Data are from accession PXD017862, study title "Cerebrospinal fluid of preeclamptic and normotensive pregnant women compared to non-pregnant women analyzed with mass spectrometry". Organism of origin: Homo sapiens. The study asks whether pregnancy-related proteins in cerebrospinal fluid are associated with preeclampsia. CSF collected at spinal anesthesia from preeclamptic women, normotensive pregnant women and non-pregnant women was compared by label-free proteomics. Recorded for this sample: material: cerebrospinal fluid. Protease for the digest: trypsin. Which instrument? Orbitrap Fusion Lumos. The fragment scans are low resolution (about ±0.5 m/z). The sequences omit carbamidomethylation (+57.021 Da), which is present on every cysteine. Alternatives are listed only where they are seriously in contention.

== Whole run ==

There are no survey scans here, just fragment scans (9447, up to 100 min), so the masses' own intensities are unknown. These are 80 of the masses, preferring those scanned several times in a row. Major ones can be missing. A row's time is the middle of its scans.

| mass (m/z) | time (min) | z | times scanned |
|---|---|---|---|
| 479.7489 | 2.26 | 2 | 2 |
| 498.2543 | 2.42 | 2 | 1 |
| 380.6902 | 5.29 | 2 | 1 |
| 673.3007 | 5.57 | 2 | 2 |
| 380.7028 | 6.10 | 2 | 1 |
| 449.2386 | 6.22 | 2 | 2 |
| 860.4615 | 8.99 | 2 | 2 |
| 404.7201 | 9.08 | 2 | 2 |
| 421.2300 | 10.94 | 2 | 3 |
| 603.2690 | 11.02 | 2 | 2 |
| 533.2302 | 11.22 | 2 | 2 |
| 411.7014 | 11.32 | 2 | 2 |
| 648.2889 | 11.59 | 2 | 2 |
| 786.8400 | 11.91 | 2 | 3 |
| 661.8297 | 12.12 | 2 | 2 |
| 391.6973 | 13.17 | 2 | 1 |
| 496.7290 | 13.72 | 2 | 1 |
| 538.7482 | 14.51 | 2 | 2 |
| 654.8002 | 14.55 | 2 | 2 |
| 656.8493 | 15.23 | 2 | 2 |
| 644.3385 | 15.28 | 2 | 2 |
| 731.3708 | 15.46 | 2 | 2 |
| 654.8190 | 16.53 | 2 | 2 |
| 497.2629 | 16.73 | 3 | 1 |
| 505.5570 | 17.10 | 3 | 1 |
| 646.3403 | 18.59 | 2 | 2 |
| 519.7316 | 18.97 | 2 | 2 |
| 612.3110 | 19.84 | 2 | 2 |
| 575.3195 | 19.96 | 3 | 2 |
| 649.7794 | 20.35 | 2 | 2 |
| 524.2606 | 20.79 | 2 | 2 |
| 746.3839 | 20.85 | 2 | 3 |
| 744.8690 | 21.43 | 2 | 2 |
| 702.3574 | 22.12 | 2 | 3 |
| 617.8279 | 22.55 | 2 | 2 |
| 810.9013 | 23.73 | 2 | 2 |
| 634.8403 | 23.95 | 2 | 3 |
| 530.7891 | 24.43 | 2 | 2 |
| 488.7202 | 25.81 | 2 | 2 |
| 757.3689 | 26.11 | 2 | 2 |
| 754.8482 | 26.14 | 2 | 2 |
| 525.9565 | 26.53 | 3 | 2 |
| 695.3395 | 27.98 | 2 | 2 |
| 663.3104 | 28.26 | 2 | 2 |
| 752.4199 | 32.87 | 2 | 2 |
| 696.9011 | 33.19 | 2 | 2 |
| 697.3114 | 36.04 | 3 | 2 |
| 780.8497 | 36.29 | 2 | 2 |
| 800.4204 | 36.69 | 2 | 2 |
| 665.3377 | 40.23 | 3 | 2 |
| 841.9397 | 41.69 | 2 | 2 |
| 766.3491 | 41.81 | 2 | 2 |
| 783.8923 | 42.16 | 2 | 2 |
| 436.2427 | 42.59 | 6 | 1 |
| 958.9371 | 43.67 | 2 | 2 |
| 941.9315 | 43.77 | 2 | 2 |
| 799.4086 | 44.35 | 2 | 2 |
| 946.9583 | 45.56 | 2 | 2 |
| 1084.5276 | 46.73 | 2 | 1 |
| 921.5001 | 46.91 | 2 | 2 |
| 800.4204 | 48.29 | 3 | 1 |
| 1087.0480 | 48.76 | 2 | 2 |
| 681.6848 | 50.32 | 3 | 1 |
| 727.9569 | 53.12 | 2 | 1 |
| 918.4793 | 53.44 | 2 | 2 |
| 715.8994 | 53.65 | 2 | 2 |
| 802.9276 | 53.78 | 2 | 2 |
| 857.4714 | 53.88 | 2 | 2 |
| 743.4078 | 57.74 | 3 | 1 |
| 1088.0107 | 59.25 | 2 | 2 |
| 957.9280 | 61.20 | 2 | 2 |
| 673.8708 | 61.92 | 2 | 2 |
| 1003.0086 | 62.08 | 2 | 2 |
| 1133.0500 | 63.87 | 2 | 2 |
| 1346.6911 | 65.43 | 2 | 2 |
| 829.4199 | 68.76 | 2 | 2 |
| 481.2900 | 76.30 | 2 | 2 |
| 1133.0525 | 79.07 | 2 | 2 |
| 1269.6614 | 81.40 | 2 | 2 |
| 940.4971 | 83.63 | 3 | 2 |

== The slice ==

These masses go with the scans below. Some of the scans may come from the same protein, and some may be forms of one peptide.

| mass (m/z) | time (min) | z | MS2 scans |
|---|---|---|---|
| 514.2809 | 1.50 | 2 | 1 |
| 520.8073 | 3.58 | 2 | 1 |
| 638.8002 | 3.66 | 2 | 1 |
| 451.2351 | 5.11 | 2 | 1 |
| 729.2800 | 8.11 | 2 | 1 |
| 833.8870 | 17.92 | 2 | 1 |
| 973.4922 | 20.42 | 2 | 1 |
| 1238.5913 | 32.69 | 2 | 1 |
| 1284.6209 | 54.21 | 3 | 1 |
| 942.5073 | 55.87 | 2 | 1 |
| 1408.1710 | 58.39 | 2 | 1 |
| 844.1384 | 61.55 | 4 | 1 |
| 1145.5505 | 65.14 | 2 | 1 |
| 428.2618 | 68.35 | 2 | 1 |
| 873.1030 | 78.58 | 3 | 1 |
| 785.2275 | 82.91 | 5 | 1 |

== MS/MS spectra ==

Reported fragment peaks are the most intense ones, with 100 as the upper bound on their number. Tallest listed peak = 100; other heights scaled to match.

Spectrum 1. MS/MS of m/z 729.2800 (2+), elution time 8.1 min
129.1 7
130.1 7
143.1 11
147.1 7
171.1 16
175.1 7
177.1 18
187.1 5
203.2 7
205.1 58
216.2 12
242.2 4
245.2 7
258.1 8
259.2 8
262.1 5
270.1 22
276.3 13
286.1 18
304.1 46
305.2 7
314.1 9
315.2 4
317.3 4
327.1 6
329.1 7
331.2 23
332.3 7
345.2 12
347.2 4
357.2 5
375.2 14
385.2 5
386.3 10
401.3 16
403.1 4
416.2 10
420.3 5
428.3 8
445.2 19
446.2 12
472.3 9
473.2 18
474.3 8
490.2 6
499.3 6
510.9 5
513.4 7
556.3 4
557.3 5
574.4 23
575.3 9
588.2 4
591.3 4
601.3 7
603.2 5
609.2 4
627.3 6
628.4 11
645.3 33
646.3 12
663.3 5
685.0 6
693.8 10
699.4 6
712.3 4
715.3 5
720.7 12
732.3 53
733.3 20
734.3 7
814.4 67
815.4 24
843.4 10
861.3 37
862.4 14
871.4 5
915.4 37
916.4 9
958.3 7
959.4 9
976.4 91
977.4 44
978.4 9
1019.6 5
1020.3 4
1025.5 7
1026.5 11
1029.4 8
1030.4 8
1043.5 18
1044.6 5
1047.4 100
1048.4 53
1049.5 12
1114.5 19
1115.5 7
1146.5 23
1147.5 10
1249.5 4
Peak assignments: [(175.1, "y(1)"), (216.2, "b(2)"), (304.1, "y(2)-H2O"), (314.1, "b(3)-NH3"), (331.2, "b(3)"), (556.3, "y(4)"), (1026.5, "y(7)")]
Possible peptides:
1) QSDTYFCM(ox)SM(ox)R - fairly high, 90%

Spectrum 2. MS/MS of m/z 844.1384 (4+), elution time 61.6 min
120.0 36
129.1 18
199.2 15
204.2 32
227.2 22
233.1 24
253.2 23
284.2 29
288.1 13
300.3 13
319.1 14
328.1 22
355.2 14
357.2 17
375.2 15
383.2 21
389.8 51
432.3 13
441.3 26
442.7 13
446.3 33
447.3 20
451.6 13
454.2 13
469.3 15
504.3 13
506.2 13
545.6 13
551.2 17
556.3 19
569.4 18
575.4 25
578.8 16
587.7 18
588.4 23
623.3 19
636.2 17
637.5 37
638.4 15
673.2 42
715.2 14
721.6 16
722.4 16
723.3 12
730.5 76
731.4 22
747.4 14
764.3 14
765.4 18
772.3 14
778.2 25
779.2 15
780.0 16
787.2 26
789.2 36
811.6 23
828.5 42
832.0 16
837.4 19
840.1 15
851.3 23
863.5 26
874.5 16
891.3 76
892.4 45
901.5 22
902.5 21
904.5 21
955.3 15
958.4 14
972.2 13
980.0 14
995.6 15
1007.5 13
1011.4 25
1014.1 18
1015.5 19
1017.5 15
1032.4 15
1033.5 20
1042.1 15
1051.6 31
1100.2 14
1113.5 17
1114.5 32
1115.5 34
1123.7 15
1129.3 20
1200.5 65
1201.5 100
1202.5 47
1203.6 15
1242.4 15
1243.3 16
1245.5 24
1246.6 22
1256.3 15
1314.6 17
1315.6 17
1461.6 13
Peak assignments: [(120.0, "imm. F"), (129.1, "y(1)-H2O"), (204.2, "y(2)"), (253.2, "b(2) or y(4)(2+)"), (319.1, "y(3)"), (389.8, "b(6)(2+)"), (446.3, "b(7)(2+)"), (587.7, "b(10)(2+)"), (637.5, "b(11)(2+)"), (673.2, "b(12)(2+) or y(11)(2+)"), (730.5, "b(13)(2+) or y(12)(2+)"), (772.3, "y(6)-NH3"), (778.2, "b(6)"), (779.2, "b(6) M+1"), (787.2, "b(14)(2+) or y(13)(2+)"), (789.2, "y(6)"), (828.5, "y(22)(3+) or b(15)-H2O(2+)"), (837.4, "b(15)(2+)"), (891.3, "b(7)"), (892.4, "b(7) M+1"), (901.5, "b(16)(2+) or y(15)(2+)"), (1032.4, "y(8)"), (1114.5, "y(9)-NH3"), (1129.3, "y(20)(2+)"), (1242.4, "y(22)(2+)"), (1245.5, "y(10)"), (1246.6, "y(10) M+1")]
Possible peptides:
1) DHNCHNLPEGVADLTQIDVNVQDHFWDGK - high, 99%

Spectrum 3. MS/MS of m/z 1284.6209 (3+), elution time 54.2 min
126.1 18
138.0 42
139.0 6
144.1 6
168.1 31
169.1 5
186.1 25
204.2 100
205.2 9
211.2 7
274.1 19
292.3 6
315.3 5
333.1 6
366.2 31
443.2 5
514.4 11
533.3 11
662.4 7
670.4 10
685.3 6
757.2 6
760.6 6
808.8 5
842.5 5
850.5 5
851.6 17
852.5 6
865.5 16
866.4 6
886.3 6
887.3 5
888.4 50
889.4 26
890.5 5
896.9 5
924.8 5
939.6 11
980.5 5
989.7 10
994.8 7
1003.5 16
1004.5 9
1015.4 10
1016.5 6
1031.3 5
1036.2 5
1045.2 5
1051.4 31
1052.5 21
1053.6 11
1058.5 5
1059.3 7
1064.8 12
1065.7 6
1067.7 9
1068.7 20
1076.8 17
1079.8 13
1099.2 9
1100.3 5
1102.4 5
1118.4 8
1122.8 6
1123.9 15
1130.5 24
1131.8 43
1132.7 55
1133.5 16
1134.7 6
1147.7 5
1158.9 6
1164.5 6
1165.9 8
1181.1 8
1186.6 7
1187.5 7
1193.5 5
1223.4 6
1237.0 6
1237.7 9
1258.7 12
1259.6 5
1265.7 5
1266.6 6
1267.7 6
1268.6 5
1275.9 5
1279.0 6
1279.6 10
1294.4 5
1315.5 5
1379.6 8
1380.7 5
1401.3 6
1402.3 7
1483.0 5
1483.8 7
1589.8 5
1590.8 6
Peak assignments: [(186.1, "y(2)-H2O"), (204.2, "y(2)"), (292.3, "a(2)"), (333.1, "y(3)"), (514.4, "b(4)"), (533.3, "y(5)"), (662.4, "y(6)"), (670.4, "b(6)"), (865.5, "b(16)(2+)"), (886.3, "b(8)"), (888.4, "y(8)"), (889.4, "y(8) M+1"), (989.7, "y(26)(3+)"), (1003.5, "b(18)(2+)"), (1015.4, "b(9)"), (1016.5, "b(9) M+1"), (1051.4, "y(9)"), (1052.5, "y(9) M+1"), (1102.4, "a(10)"), (1130.5, "b(10)"), (1131.8, "b(20)(2+)"), (1164.5, "y(10)"), (1186.6, "y(21)-H2O(2+)"), (1258.7, "b(11)"), (1259.6, "b(11) M+1"), (1265.7, "y(11)"), (1315.5, "b(12)"), (1379.6, "y(12)"), (1380.7, "y(12) M+1"), (1401.3, "b(25)(2+)"), (1483.8, "y(26)(2+)"), (1589.8, "y(14)"), (1590.8, "y(14) M+1")]
Possible peptides:
1) RYGHGVSEEDKGFGPIFEEQPINTIYPEESLEGK - high, 99%

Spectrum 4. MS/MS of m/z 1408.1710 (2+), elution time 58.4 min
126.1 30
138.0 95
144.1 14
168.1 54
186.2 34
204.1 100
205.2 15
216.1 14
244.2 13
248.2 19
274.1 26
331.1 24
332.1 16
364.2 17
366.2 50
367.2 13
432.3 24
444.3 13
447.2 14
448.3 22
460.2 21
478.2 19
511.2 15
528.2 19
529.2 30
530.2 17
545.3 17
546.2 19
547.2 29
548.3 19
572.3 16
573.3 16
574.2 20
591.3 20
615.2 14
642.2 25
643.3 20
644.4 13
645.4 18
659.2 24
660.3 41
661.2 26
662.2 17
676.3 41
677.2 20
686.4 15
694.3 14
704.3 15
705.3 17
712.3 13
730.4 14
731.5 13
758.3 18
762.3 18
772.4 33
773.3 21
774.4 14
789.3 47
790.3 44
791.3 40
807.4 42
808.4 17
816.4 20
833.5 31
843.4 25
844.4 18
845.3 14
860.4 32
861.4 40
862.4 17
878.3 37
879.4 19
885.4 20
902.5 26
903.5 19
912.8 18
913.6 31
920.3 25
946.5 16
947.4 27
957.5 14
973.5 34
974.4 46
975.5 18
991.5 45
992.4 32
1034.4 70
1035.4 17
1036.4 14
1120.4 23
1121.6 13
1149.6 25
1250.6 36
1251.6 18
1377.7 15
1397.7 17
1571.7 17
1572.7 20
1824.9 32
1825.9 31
Peak assignments: [(248.2, "y(2)"), (444.3, "b(4)"), (448.3, "y(4)"), (528.2, "b(5)-NH3"), (545.3, "b(5)"), (660.3, "b(6)"), (705.3, "y(6)"), (789.3, "b(7)-H2O"), (807.4, "b(7)"), (808.4, "b(7) M+1"), (816.4, "y(7)-NH3"), (833.5, "y(7)"), (902.5, "b(8)-H2O"), (920.3, "b(8)"), (947.4, "y(8)"), (973.5, "b(9)-H2O"), (974.4, "b(9)-NH3"), (975.5, "b(9)-NH3 M+1"), (991.5, "b(9)"), (992.4, "b(9) M+1"), (1034.4, "y(9)"), (1035.4, "y(9) M+1"), (1149.6, "y(10)"), (1250.6, "y(11)"), (1251.6, "y(11) M+1"), (1397.7, "y(12)"), (1571.7, "y(14)"), (1572.7, "y(14) M+1"), (1824.9, "y(17)"), (1825.9, "y(17) M+1")]
Possible peptides:
1) LSENTDFLAPGVSSFTDSNQQESITK - high, 99%

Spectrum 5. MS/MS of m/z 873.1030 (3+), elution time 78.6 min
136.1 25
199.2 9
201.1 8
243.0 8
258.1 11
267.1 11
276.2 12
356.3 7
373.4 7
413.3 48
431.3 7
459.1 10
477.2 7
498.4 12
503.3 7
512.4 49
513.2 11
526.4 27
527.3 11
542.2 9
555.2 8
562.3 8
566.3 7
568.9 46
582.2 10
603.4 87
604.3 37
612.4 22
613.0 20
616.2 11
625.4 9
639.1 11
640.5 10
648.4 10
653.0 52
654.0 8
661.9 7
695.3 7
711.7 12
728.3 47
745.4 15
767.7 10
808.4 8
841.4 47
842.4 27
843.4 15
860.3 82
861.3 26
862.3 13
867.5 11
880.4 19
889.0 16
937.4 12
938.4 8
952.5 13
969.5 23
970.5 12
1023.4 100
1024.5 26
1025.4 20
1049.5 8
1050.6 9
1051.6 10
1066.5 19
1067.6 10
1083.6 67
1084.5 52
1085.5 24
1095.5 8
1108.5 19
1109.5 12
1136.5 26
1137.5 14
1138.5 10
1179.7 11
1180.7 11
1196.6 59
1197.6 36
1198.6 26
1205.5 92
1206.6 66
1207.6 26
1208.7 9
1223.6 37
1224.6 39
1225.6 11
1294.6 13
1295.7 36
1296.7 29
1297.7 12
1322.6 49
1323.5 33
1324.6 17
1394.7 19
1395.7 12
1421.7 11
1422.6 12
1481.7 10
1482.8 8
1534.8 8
Peak assignments: [(356.3, "b(6)(2+)"), (498.4, "y(8)(2+)"), (612.4, "b(5)"), (613.0, "b(10)(2+)"), (648.4, "b(11)(2+)"), (661.9, "y(13)(2+)"), (860.3, "b(17)(2+)"), (867.5, "parent-H2O(3+)"), (880.4, "y(7)-H2O or y(17)-H2O(2+)"), (1095.5, "b(9)"), (1224.6, "b(10)"), (1225.6, "b(10) M+1"), (1295.7, "b(11)"), (1296.7, "b(11) M+1"), (1322.6, "y(13)"), (1323.5, "y(13) M+1")]
Possible peptides:
1) LWGRVVERVEAGGGVGPFQACGCR - fairly high, 95%

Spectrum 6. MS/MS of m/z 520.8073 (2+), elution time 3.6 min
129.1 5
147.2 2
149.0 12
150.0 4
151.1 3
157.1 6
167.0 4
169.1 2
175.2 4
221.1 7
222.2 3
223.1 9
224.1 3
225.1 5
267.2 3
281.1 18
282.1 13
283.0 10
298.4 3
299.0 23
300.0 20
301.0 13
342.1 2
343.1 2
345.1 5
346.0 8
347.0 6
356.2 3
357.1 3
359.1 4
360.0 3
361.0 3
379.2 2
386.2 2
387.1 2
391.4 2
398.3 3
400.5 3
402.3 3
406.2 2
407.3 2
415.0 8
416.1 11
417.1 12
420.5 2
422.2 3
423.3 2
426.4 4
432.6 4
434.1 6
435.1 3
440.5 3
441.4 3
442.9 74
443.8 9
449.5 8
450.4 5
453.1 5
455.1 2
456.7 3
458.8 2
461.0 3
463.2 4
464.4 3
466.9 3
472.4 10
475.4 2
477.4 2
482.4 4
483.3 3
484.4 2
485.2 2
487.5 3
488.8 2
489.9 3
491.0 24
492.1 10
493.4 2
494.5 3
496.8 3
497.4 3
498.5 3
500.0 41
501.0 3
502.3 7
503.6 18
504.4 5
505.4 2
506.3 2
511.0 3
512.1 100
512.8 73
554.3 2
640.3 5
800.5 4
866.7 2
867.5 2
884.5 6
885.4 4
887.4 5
Peak assignments: [(129.1, "a(1)"), (175.2, "y(1)"), (442.9, "y(8)(2+)"), (512.1, "parent-H2O(2+)"), (884.5, "y(8)"), (885.4, "y(8) M+1")]
Possible peptides:
1) RSGARLQPR - low, 40%

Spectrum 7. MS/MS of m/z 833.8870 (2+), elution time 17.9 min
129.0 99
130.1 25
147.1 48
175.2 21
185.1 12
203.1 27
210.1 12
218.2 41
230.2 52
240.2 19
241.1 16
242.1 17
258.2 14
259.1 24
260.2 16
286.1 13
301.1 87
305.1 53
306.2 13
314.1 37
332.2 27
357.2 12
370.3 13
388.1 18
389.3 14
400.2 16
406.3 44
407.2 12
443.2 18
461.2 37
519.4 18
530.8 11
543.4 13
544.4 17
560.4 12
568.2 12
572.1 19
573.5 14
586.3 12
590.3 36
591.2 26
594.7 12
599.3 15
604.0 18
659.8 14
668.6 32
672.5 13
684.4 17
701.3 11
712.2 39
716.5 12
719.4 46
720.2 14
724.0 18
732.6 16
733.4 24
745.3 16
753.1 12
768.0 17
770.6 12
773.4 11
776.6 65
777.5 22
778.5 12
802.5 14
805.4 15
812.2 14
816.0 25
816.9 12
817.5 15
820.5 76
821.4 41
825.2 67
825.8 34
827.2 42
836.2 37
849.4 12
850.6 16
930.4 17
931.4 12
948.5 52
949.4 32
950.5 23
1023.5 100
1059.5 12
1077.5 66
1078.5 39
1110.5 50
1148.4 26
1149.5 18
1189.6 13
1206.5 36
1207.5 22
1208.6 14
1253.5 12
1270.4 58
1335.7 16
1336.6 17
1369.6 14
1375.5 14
Peak assignments: [(129.0, "y(1)-H2O"), (147.1, "y(1)"), (175.2, "a(2)"), (185.1, "b(2)-H2O"), (203.1, "b(2)"), (314.1, "b(3)-H2O"), (332.2, "b(3)"), (400.2, "y(3)-NH3"), (543.4, "y(5)-H2O"), (544.4, "y(5)-NH3"), (573.5, "b(6)"), (668.6, "y(13)(2+)"), (719.4, "y(7)"), (720.2, "y(7) M+1"), (776.6, "y(15)(2+)"), (825.2, "parent-H2O(2+)"), (930.4, "b(9)-H2O"), (948.5, "b(9)"), (949.4, "b(9) M+1"), (1189.6, "y(11)-H2O"), (1335.7, "y(13)")]
Possible peptides:
1) DSEGALYPDGTSGRNK - high, 99%

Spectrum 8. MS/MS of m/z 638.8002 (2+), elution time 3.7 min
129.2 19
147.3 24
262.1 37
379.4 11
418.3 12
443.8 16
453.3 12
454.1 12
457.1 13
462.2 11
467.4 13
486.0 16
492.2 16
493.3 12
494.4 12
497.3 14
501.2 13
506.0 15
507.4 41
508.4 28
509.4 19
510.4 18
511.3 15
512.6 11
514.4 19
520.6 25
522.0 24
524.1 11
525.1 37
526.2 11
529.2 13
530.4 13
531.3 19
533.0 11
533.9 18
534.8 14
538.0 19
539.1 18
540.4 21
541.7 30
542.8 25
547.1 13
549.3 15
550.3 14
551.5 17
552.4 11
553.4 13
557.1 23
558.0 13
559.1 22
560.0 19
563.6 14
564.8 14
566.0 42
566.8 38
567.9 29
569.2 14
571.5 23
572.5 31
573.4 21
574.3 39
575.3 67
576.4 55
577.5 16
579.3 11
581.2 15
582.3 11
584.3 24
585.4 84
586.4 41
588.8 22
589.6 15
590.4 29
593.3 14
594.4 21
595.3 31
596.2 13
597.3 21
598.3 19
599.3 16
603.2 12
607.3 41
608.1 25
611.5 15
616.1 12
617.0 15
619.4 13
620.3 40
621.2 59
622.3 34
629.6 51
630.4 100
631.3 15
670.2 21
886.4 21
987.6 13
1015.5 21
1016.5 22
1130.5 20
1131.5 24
Compared with scan 3, this peptide measures about 2575.26 Da lighter. Shared peaks include that scan's b(4), b(8), b(9) and b(10).
Peak assignments: [(129.2, "a(1) or y(1)-H2O"), (147.3, "y(1)"), (262.1, "y(2)"), (497.3, "b(4)-NH3"), (514.4, "b(4)"), (566.0, "b(10)(2+)"), (607.3, "y(5)"), (629.6, "parent-H2O(2+)"), (886.4, "b(8)"), (1015.5, "b(9)"), (1130.5, "b(10)")]
Possible peptides:
1) RYGHGVSEEDK - high, 98%

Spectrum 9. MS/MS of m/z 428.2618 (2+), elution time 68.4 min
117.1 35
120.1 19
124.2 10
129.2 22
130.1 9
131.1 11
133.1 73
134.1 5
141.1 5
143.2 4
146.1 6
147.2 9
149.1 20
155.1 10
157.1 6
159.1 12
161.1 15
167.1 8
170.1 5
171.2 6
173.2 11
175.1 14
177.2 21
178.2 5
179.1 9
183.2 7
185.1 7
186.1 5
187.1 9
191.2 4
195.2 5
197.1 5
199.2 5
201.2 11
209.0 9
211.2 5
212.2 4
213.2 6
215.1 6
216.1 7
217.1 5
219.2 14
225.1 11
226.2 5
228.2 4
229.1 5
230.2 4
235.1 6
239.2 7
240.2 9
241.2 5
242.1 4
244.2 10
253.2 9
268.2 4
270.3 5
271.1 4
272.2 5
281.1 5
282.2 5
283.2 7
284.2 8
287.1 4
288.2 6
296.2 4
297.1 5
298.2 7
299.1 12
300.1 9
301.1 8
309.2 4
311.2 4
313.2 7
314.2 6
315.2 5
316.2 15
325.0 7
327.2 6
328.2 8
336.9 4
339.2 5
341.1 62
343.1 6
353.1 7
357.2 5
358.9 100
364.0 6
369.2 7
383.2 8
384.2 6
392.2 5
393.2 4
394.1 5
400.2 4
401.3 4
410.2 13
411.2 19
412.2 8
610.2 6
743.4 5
Peak assignments: [(175.1, "y(1)"), (216.1, "a(2)"), (244.2, "b(2)"), (341.1, "y(3)-H2O or b(6)(2+)"), (358.9, "y(3)"), (383.2, "b(3)-NH3"), (400.2, "b(3)")]
Possible peptides:
1) KDRPLAR - fairly high, 90%

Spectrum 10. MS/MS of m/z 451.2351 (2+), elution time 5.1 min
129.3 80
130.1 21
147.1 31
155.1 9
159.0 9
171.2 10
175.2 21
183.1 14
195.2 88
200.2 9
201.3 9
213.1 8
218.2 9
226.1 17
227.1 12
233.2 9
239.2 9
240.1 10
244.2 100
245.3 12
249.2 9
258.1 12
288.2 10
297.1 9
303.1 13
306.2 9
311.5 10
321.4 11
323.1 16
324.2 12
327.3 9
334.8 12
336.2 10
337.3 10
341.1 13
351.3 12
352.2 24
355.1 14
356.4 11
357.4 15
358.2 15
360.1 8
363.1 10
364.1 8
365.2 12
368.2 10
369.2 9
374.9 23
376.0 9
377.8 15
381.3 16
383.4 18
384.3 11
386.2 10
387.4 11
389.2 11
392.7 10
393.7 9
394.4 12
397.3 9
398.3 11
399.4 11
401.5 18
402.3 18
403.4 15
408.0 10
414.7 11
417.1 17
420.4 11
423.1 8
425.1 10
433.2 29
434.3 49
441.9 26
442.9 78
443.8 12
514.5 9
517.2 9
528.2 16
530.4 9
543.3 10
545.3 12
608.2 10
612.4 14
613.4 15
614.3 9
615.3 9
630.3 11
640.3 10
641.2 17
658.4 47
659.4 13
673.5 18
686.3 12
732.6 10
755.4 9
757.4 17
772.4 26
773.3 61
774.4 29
Peak assignments: [(147.1, "y(1)"), (226.1, "b(2)-H2O"), (244.2, "y(2) or b(2)"), (341.1, "b(3)-H2O"), (528.2, "b(5)-NH3"), (543.3, "y(5)"), (545.3, "b(5)"), (640.3, "b(6)-H2O or y(6)-H2O"), (658.4, "y(6)"), (659.4, "y(6) M+1"), (773.3, "y(7)"), (774.4, "y(7) M+1")]
Possible peptides:
1) KDDGELPK - high, 98%

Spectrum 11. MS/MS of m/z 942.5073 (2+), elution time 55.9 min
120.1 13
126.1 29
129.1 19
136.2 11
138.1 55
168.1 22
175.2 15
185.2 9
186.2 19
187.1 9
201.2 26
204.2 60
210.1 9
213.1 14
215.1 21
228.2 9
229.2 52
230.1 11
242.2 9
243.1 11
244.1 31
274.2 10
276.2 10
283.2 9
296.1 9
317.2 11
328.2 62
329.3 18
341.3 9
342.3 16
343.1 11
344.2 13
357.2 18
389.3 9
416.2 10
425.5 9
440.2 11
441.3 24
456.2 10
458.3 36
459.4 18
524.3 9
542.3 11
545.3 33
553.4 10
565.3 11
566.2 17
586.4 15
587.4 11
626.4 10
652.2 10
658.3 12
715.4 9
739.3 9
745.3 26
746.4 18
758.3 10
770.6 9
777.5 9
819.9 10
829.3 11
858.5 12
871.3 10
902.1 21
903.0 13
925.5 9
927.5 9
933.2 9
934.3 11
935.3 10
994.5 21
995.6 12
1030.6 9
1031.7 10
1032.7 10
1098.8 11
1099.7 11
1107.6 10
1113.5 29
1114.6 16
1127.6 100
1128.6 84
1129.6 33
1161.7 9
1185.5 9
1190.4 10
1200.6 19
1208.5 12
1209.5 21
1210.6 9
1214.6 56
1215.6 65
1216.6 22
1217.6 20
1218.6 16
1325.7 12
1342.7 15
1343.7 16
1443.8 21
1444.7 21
Peak assignments: none made
Possible peptides: no reliable match

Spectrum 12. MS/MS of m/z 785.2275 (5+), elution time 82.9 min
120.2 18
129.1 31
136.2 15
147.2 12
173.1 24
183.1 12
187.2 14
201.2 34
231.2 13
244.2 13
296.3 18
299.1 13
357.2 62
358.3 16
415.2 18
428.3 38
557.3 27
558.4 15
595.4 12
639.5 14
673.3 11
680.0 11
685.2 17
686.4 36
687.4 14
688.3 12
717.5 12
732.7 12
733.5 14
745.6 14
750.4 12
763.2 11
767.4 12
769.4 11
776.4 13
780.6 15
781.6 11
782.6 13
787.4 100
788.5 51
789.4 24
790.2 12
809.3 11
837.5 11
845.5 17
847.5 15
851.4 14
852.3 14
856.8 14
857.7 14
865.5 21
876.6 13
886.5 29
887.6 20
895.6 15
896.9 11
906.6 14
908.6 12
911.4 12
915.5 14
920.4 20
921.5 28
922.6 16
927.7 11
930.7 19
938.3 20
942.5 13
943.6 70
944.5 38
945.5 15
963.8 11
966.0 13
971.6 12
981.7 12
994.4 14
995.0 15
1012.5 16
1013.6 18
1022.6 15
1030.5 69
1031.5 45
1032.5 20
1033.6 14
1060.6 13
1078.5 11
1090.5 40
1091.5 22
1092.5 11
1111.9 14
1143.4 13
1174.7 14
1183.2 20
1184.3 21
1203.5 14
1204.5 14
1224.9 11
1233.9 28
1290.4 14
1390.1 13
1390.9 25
Peak assignments: [(120.2, "imm. F"), (129.1, "y(1)-H2O"), (136.2, "imm. Y"), (147.2, "y(1)"), (173.1, "a(2)"), (183.1, "b(2)-H2O"), (201.2, "b(2)"), (357.2, "y(3)"), (358.3, "y(3) M+1"), (415.2, "b(4)"), (428.3, "y(4)"), (557.3, "y(5)"), (686.4, "y(6)"), (687.4, "y(6) M+1"), (769.4, "y(7)-H2O"), (787.4, "y(7)"), (788.5, "y(7) M+1"), (845.5, "b(16)(2+)"), (851.4, "b(8)"), (886.5, "y(8)"), (887.6, "y(8) M+1"), (930.7, "b(18)(2+)"), (943.6, "y(9)"), (944.5, "y(9) M+1"), (1030.5, "y(10)"), (1031.5, "y(10) M+1")]
Possible peptides:
1) LSITGTYDLKSVLGQLGITKVFSNGADLSGVTEEAPLK - high, 98%

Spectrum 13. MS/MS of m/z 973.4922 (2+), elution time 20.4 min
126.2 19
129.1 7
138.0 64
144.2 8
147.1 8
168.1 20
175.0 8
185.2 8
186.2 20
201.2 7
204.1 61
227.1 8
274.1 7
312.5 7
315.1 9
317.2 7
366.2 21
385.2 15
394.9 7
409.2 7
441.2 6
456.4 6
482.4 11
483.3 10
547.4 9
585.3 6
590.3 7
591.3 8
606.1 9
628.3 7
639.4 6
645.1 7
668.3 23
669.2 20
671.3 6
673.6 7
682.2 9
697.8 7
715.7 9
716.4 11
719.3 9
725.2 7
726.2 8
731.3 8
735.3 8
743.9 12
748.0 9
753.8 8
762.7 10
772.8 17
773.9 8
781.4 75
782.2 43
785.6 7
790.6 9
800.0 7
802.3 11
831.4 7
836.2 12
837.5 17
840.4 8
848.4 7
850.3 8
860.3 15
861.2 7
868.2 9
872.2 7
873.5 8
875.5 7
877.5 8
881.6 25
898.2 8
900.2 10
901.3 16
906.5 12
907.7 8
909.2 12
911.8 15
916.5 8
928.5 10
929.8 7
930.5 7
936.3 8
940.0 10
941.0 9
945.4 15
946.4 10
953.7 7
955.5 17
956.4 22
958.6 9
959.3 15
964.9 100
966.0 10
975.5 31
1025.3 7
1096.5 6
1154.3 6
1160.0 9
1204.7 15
Peak assignments: [(175.0, "y(1)"), (185.2, "b(2)"), (385.2, "b(4) or y(3)"), (482.4, "y(4)"), (668.3, "b(7)"), (725.2, "b(8)"), (781.4, "y(16)(2+) or b(17)(2+)"), (837.5, "y(8)"), (875.5, "b(10)-H2O"), (881.6, "y(18)(2+)"), (964.9, "parent-H2O(2+)"), (1204.7, "y(12)-NH3")]
Possible peptides:
1) SPAEPEGGPASEGAARPLPR - fairly high, 90%

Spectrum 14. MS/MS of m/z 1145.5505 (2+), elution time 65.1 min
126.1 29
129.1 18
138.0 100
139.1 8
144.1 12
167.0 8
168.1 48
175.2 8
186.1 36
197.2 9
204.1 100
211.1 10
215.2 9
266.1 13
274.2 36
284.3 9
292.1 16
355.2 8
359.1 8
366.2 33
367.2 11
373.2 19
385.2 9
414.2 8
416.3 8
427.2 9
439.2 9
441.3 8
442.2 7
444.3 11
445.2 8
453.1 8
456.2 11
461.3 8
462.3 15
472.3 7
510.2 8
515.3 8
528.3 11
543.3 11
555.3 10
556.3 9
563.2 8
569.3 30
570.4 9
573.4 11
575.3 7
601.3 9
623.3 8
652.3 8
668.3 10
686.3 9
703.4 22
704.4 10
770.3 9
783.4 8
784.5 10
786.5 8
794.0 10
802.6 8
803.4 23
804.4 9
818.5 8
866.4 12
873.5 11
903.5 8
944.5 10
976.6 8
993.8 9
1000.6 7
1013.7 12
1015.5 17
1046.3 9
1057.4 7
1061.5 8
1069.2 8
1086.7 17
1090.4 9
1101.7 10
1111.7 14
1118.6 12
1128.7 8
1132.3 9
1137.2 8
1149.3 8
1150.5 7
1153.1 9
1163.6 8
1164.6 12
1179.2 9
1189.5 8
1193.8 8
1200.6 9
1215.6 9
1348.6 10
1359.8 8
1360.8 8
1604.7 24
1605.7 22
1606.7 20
Peak assignments: [(175.2, "y(1)"), (355.2, "b(4)-H2O"), (373.2, "b(4)"), (444.3, "a(5) or y(3)-H2O"), (462.3, "y(3)"), (472.3, "b(5)"), (543.3, "y(4)-H2O"), (555.3, "b(6)-H2O"), (573.4, "b(6)"), (668.3, "b(7)-H2O"), (686.3, "b(7)"), (703.4, "y(6)"), (704.4, "y(6) M+1"), (783.4, "b(8)"), (818.5, "y(7)"), (1000.6, "b(10)"), (1118.6, "y(9)"), (1189.5, "y(10)"), (1604.7, "y(14)"), (1605.7, "y(14) M+1")]
Possible peptides:
1) LGSDVTLPCGTANWDAAVTWR - fairly high, 90%

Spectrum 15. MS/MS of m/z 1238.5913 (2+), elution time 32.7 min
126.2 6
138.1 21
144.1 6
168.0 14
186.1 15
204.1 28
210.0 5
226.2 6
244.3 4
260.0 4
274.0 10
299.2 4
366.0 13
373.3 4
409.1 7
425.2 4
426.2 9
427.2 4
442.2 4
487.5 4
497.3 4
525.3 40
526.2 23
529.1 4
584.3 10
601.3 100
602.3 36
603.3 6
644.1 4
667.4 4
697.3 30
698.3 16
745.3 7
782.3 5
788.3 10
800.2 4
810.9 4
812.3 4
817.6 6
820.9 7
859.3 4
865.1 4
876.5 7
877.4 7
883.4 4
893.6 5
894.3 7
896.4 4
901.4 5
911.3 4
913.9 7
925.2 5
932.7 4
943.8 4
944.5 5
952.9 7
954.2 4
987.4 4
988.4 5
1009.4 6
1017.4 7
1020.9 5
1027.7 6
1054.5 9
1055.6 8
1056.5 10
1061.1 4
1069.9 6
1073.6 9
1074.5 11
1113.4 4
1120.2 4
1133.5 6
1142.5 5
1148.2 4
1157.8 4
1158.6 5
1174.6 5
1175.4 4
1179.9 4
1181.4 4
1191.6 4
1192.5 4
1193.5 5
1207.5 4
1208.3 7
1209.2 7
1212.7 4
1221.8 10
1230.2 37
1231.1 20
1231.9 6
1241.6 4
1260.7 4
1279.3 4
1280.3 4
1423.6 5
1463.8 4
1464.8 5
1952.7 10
Peak assignments: [(409.1, "y(4)-NH3"), (426.2, "y(4)"), (525.3, "y(5)"), (584.3, "b(5)-NH3"), (601.3, "b(5)"), (602.3, "b(5) M+1"), (697.3, "y(7)"), (698.3, "b(6)"), (788.3, "b(15)-H2O(2+)"), (812.3, "y(8)"), (883.4, "y(9)"), (1054.5, "b(9)"), (1055.6, "b(9) M+1"), (1074.5, "b(21)(2+)"), (1133.5, "b(10)-H2O"), (1191.6, "b(11)-NH3"), (1192.5, "b(11)-NH3 M+1"), (1193.5, "y(12)-H2O"), (1464.8, "b(14)")]
Possible peptides:
1) RESLDPVQEPGGQAEADGDVPGPR - high, 99%

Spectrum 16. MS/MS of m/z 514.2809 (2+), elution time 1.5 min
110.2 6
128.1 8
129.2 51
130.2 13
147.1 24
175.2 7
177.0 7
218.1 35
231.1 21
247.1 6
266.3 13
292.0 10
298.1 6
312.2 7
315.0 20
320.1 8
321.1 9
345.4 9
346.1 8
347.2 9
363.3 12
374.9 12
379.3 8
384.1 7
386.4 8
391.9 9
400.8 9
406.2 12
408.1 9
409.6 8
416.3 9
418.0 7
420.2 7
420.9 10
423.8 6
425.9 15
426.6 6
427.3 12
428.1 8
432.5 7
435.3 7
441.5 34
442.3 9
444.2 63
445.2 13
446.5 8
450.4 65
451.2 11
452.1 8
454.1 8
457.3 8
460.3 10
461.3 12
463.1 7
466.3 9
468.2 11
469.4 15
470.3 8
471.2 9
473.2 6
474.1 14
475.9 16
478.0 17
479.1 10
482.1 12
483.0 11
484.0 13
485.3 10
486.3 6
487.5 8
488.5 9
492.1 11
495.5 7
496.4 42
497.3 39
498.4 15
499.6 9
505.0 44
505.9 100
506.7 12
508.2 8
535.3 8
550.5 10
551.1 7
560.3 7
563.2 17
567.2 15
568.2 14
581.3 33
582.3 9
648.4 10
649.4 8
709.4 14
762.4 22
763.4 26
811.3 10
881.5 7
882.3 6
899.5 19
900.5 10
Peak assignments: [(110.2, "imm. H"), (129.2, "y(1)-H2O"), (147.1, "y(1)"), (266.3, "b(2)"), (441.5, "b(8)(2+)"), (450.4, "y(8)(2+)"), (505.0, "parent-H2O(2+)"), (535.3, "y(5)"), (550.5, "b(5)"), (648.4, "y(6)"), (762.4, "y(7)"), (881.5, "b(8)"), (899.5, "y(8)"), (900.5, "y(8) M+1")]
Possible peptides:
1) KHNLGHGHK - high, 99%

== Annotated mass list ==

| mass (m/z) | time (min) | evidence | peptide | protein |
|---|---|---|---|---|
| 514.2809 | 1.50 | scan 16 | KHNLGHGHK | KNG1 |
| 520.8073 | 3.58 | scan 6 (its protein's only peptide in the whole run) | RSGARLQPR (only a guess) | PARD3B, if the peptide is right (rests on one peptide) |
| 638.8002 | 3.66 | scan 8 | RYGHGVSEEDK | CNTN1 |
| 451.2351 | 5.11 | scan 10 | KDDGELPK | ROBO1 |
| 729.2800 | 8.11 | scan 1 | QSDTYFCM(ox)SM(ox)R | PAM |
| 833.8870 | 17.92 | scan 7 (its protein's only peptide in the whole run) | DSEGALYPDGTSGRNK | HEPHL1 (rests on one peptide) |
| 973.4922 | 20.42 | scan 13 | SPAEPEGGPASEGAARPLPR | CSF1 |
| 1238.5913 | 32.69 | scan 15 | RESLDPVQEPGGQAEADGDVPGPR | CGREF1 |
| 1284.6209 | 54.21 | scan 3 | RYGHGVSEEDKGFGPIFEEQPINTIYPEESLEGK | CNTN1 |
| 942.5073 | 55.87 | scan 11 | no label | - |
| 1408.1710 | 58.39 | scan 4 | LSENTDFLAPGVSSFTDSNQQESITK | SPARCL1 |
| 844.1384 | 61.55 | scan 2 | DHNCHNLPEGVADLTQIDVNVQDHFWDGK | SCRG1 |
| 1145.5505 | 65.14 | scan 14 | LGSDVTLPCGTANWDAAVTWR | CNTFR |
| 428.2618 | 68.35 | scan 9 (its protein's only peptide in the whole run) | KDRPLAR | PPP2R5C (rests on one peptide) |
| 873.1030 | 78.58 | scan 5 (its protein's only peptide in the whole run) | LWGRVVERVEAGGGVGPFQACGCR | SIRT3 (rests on one peptide) |
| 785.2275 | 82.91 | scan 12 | LSITGTYDLKSVLGQLGITKVFSNGADLSGVTEEAPLK | SERPINA1 |

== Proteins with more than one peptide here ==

- Scans 3 and 8: 2 peptides of Contactin-1 (CNTN1, Q12860). These scans cover residues 27-60 of its 1018 residues.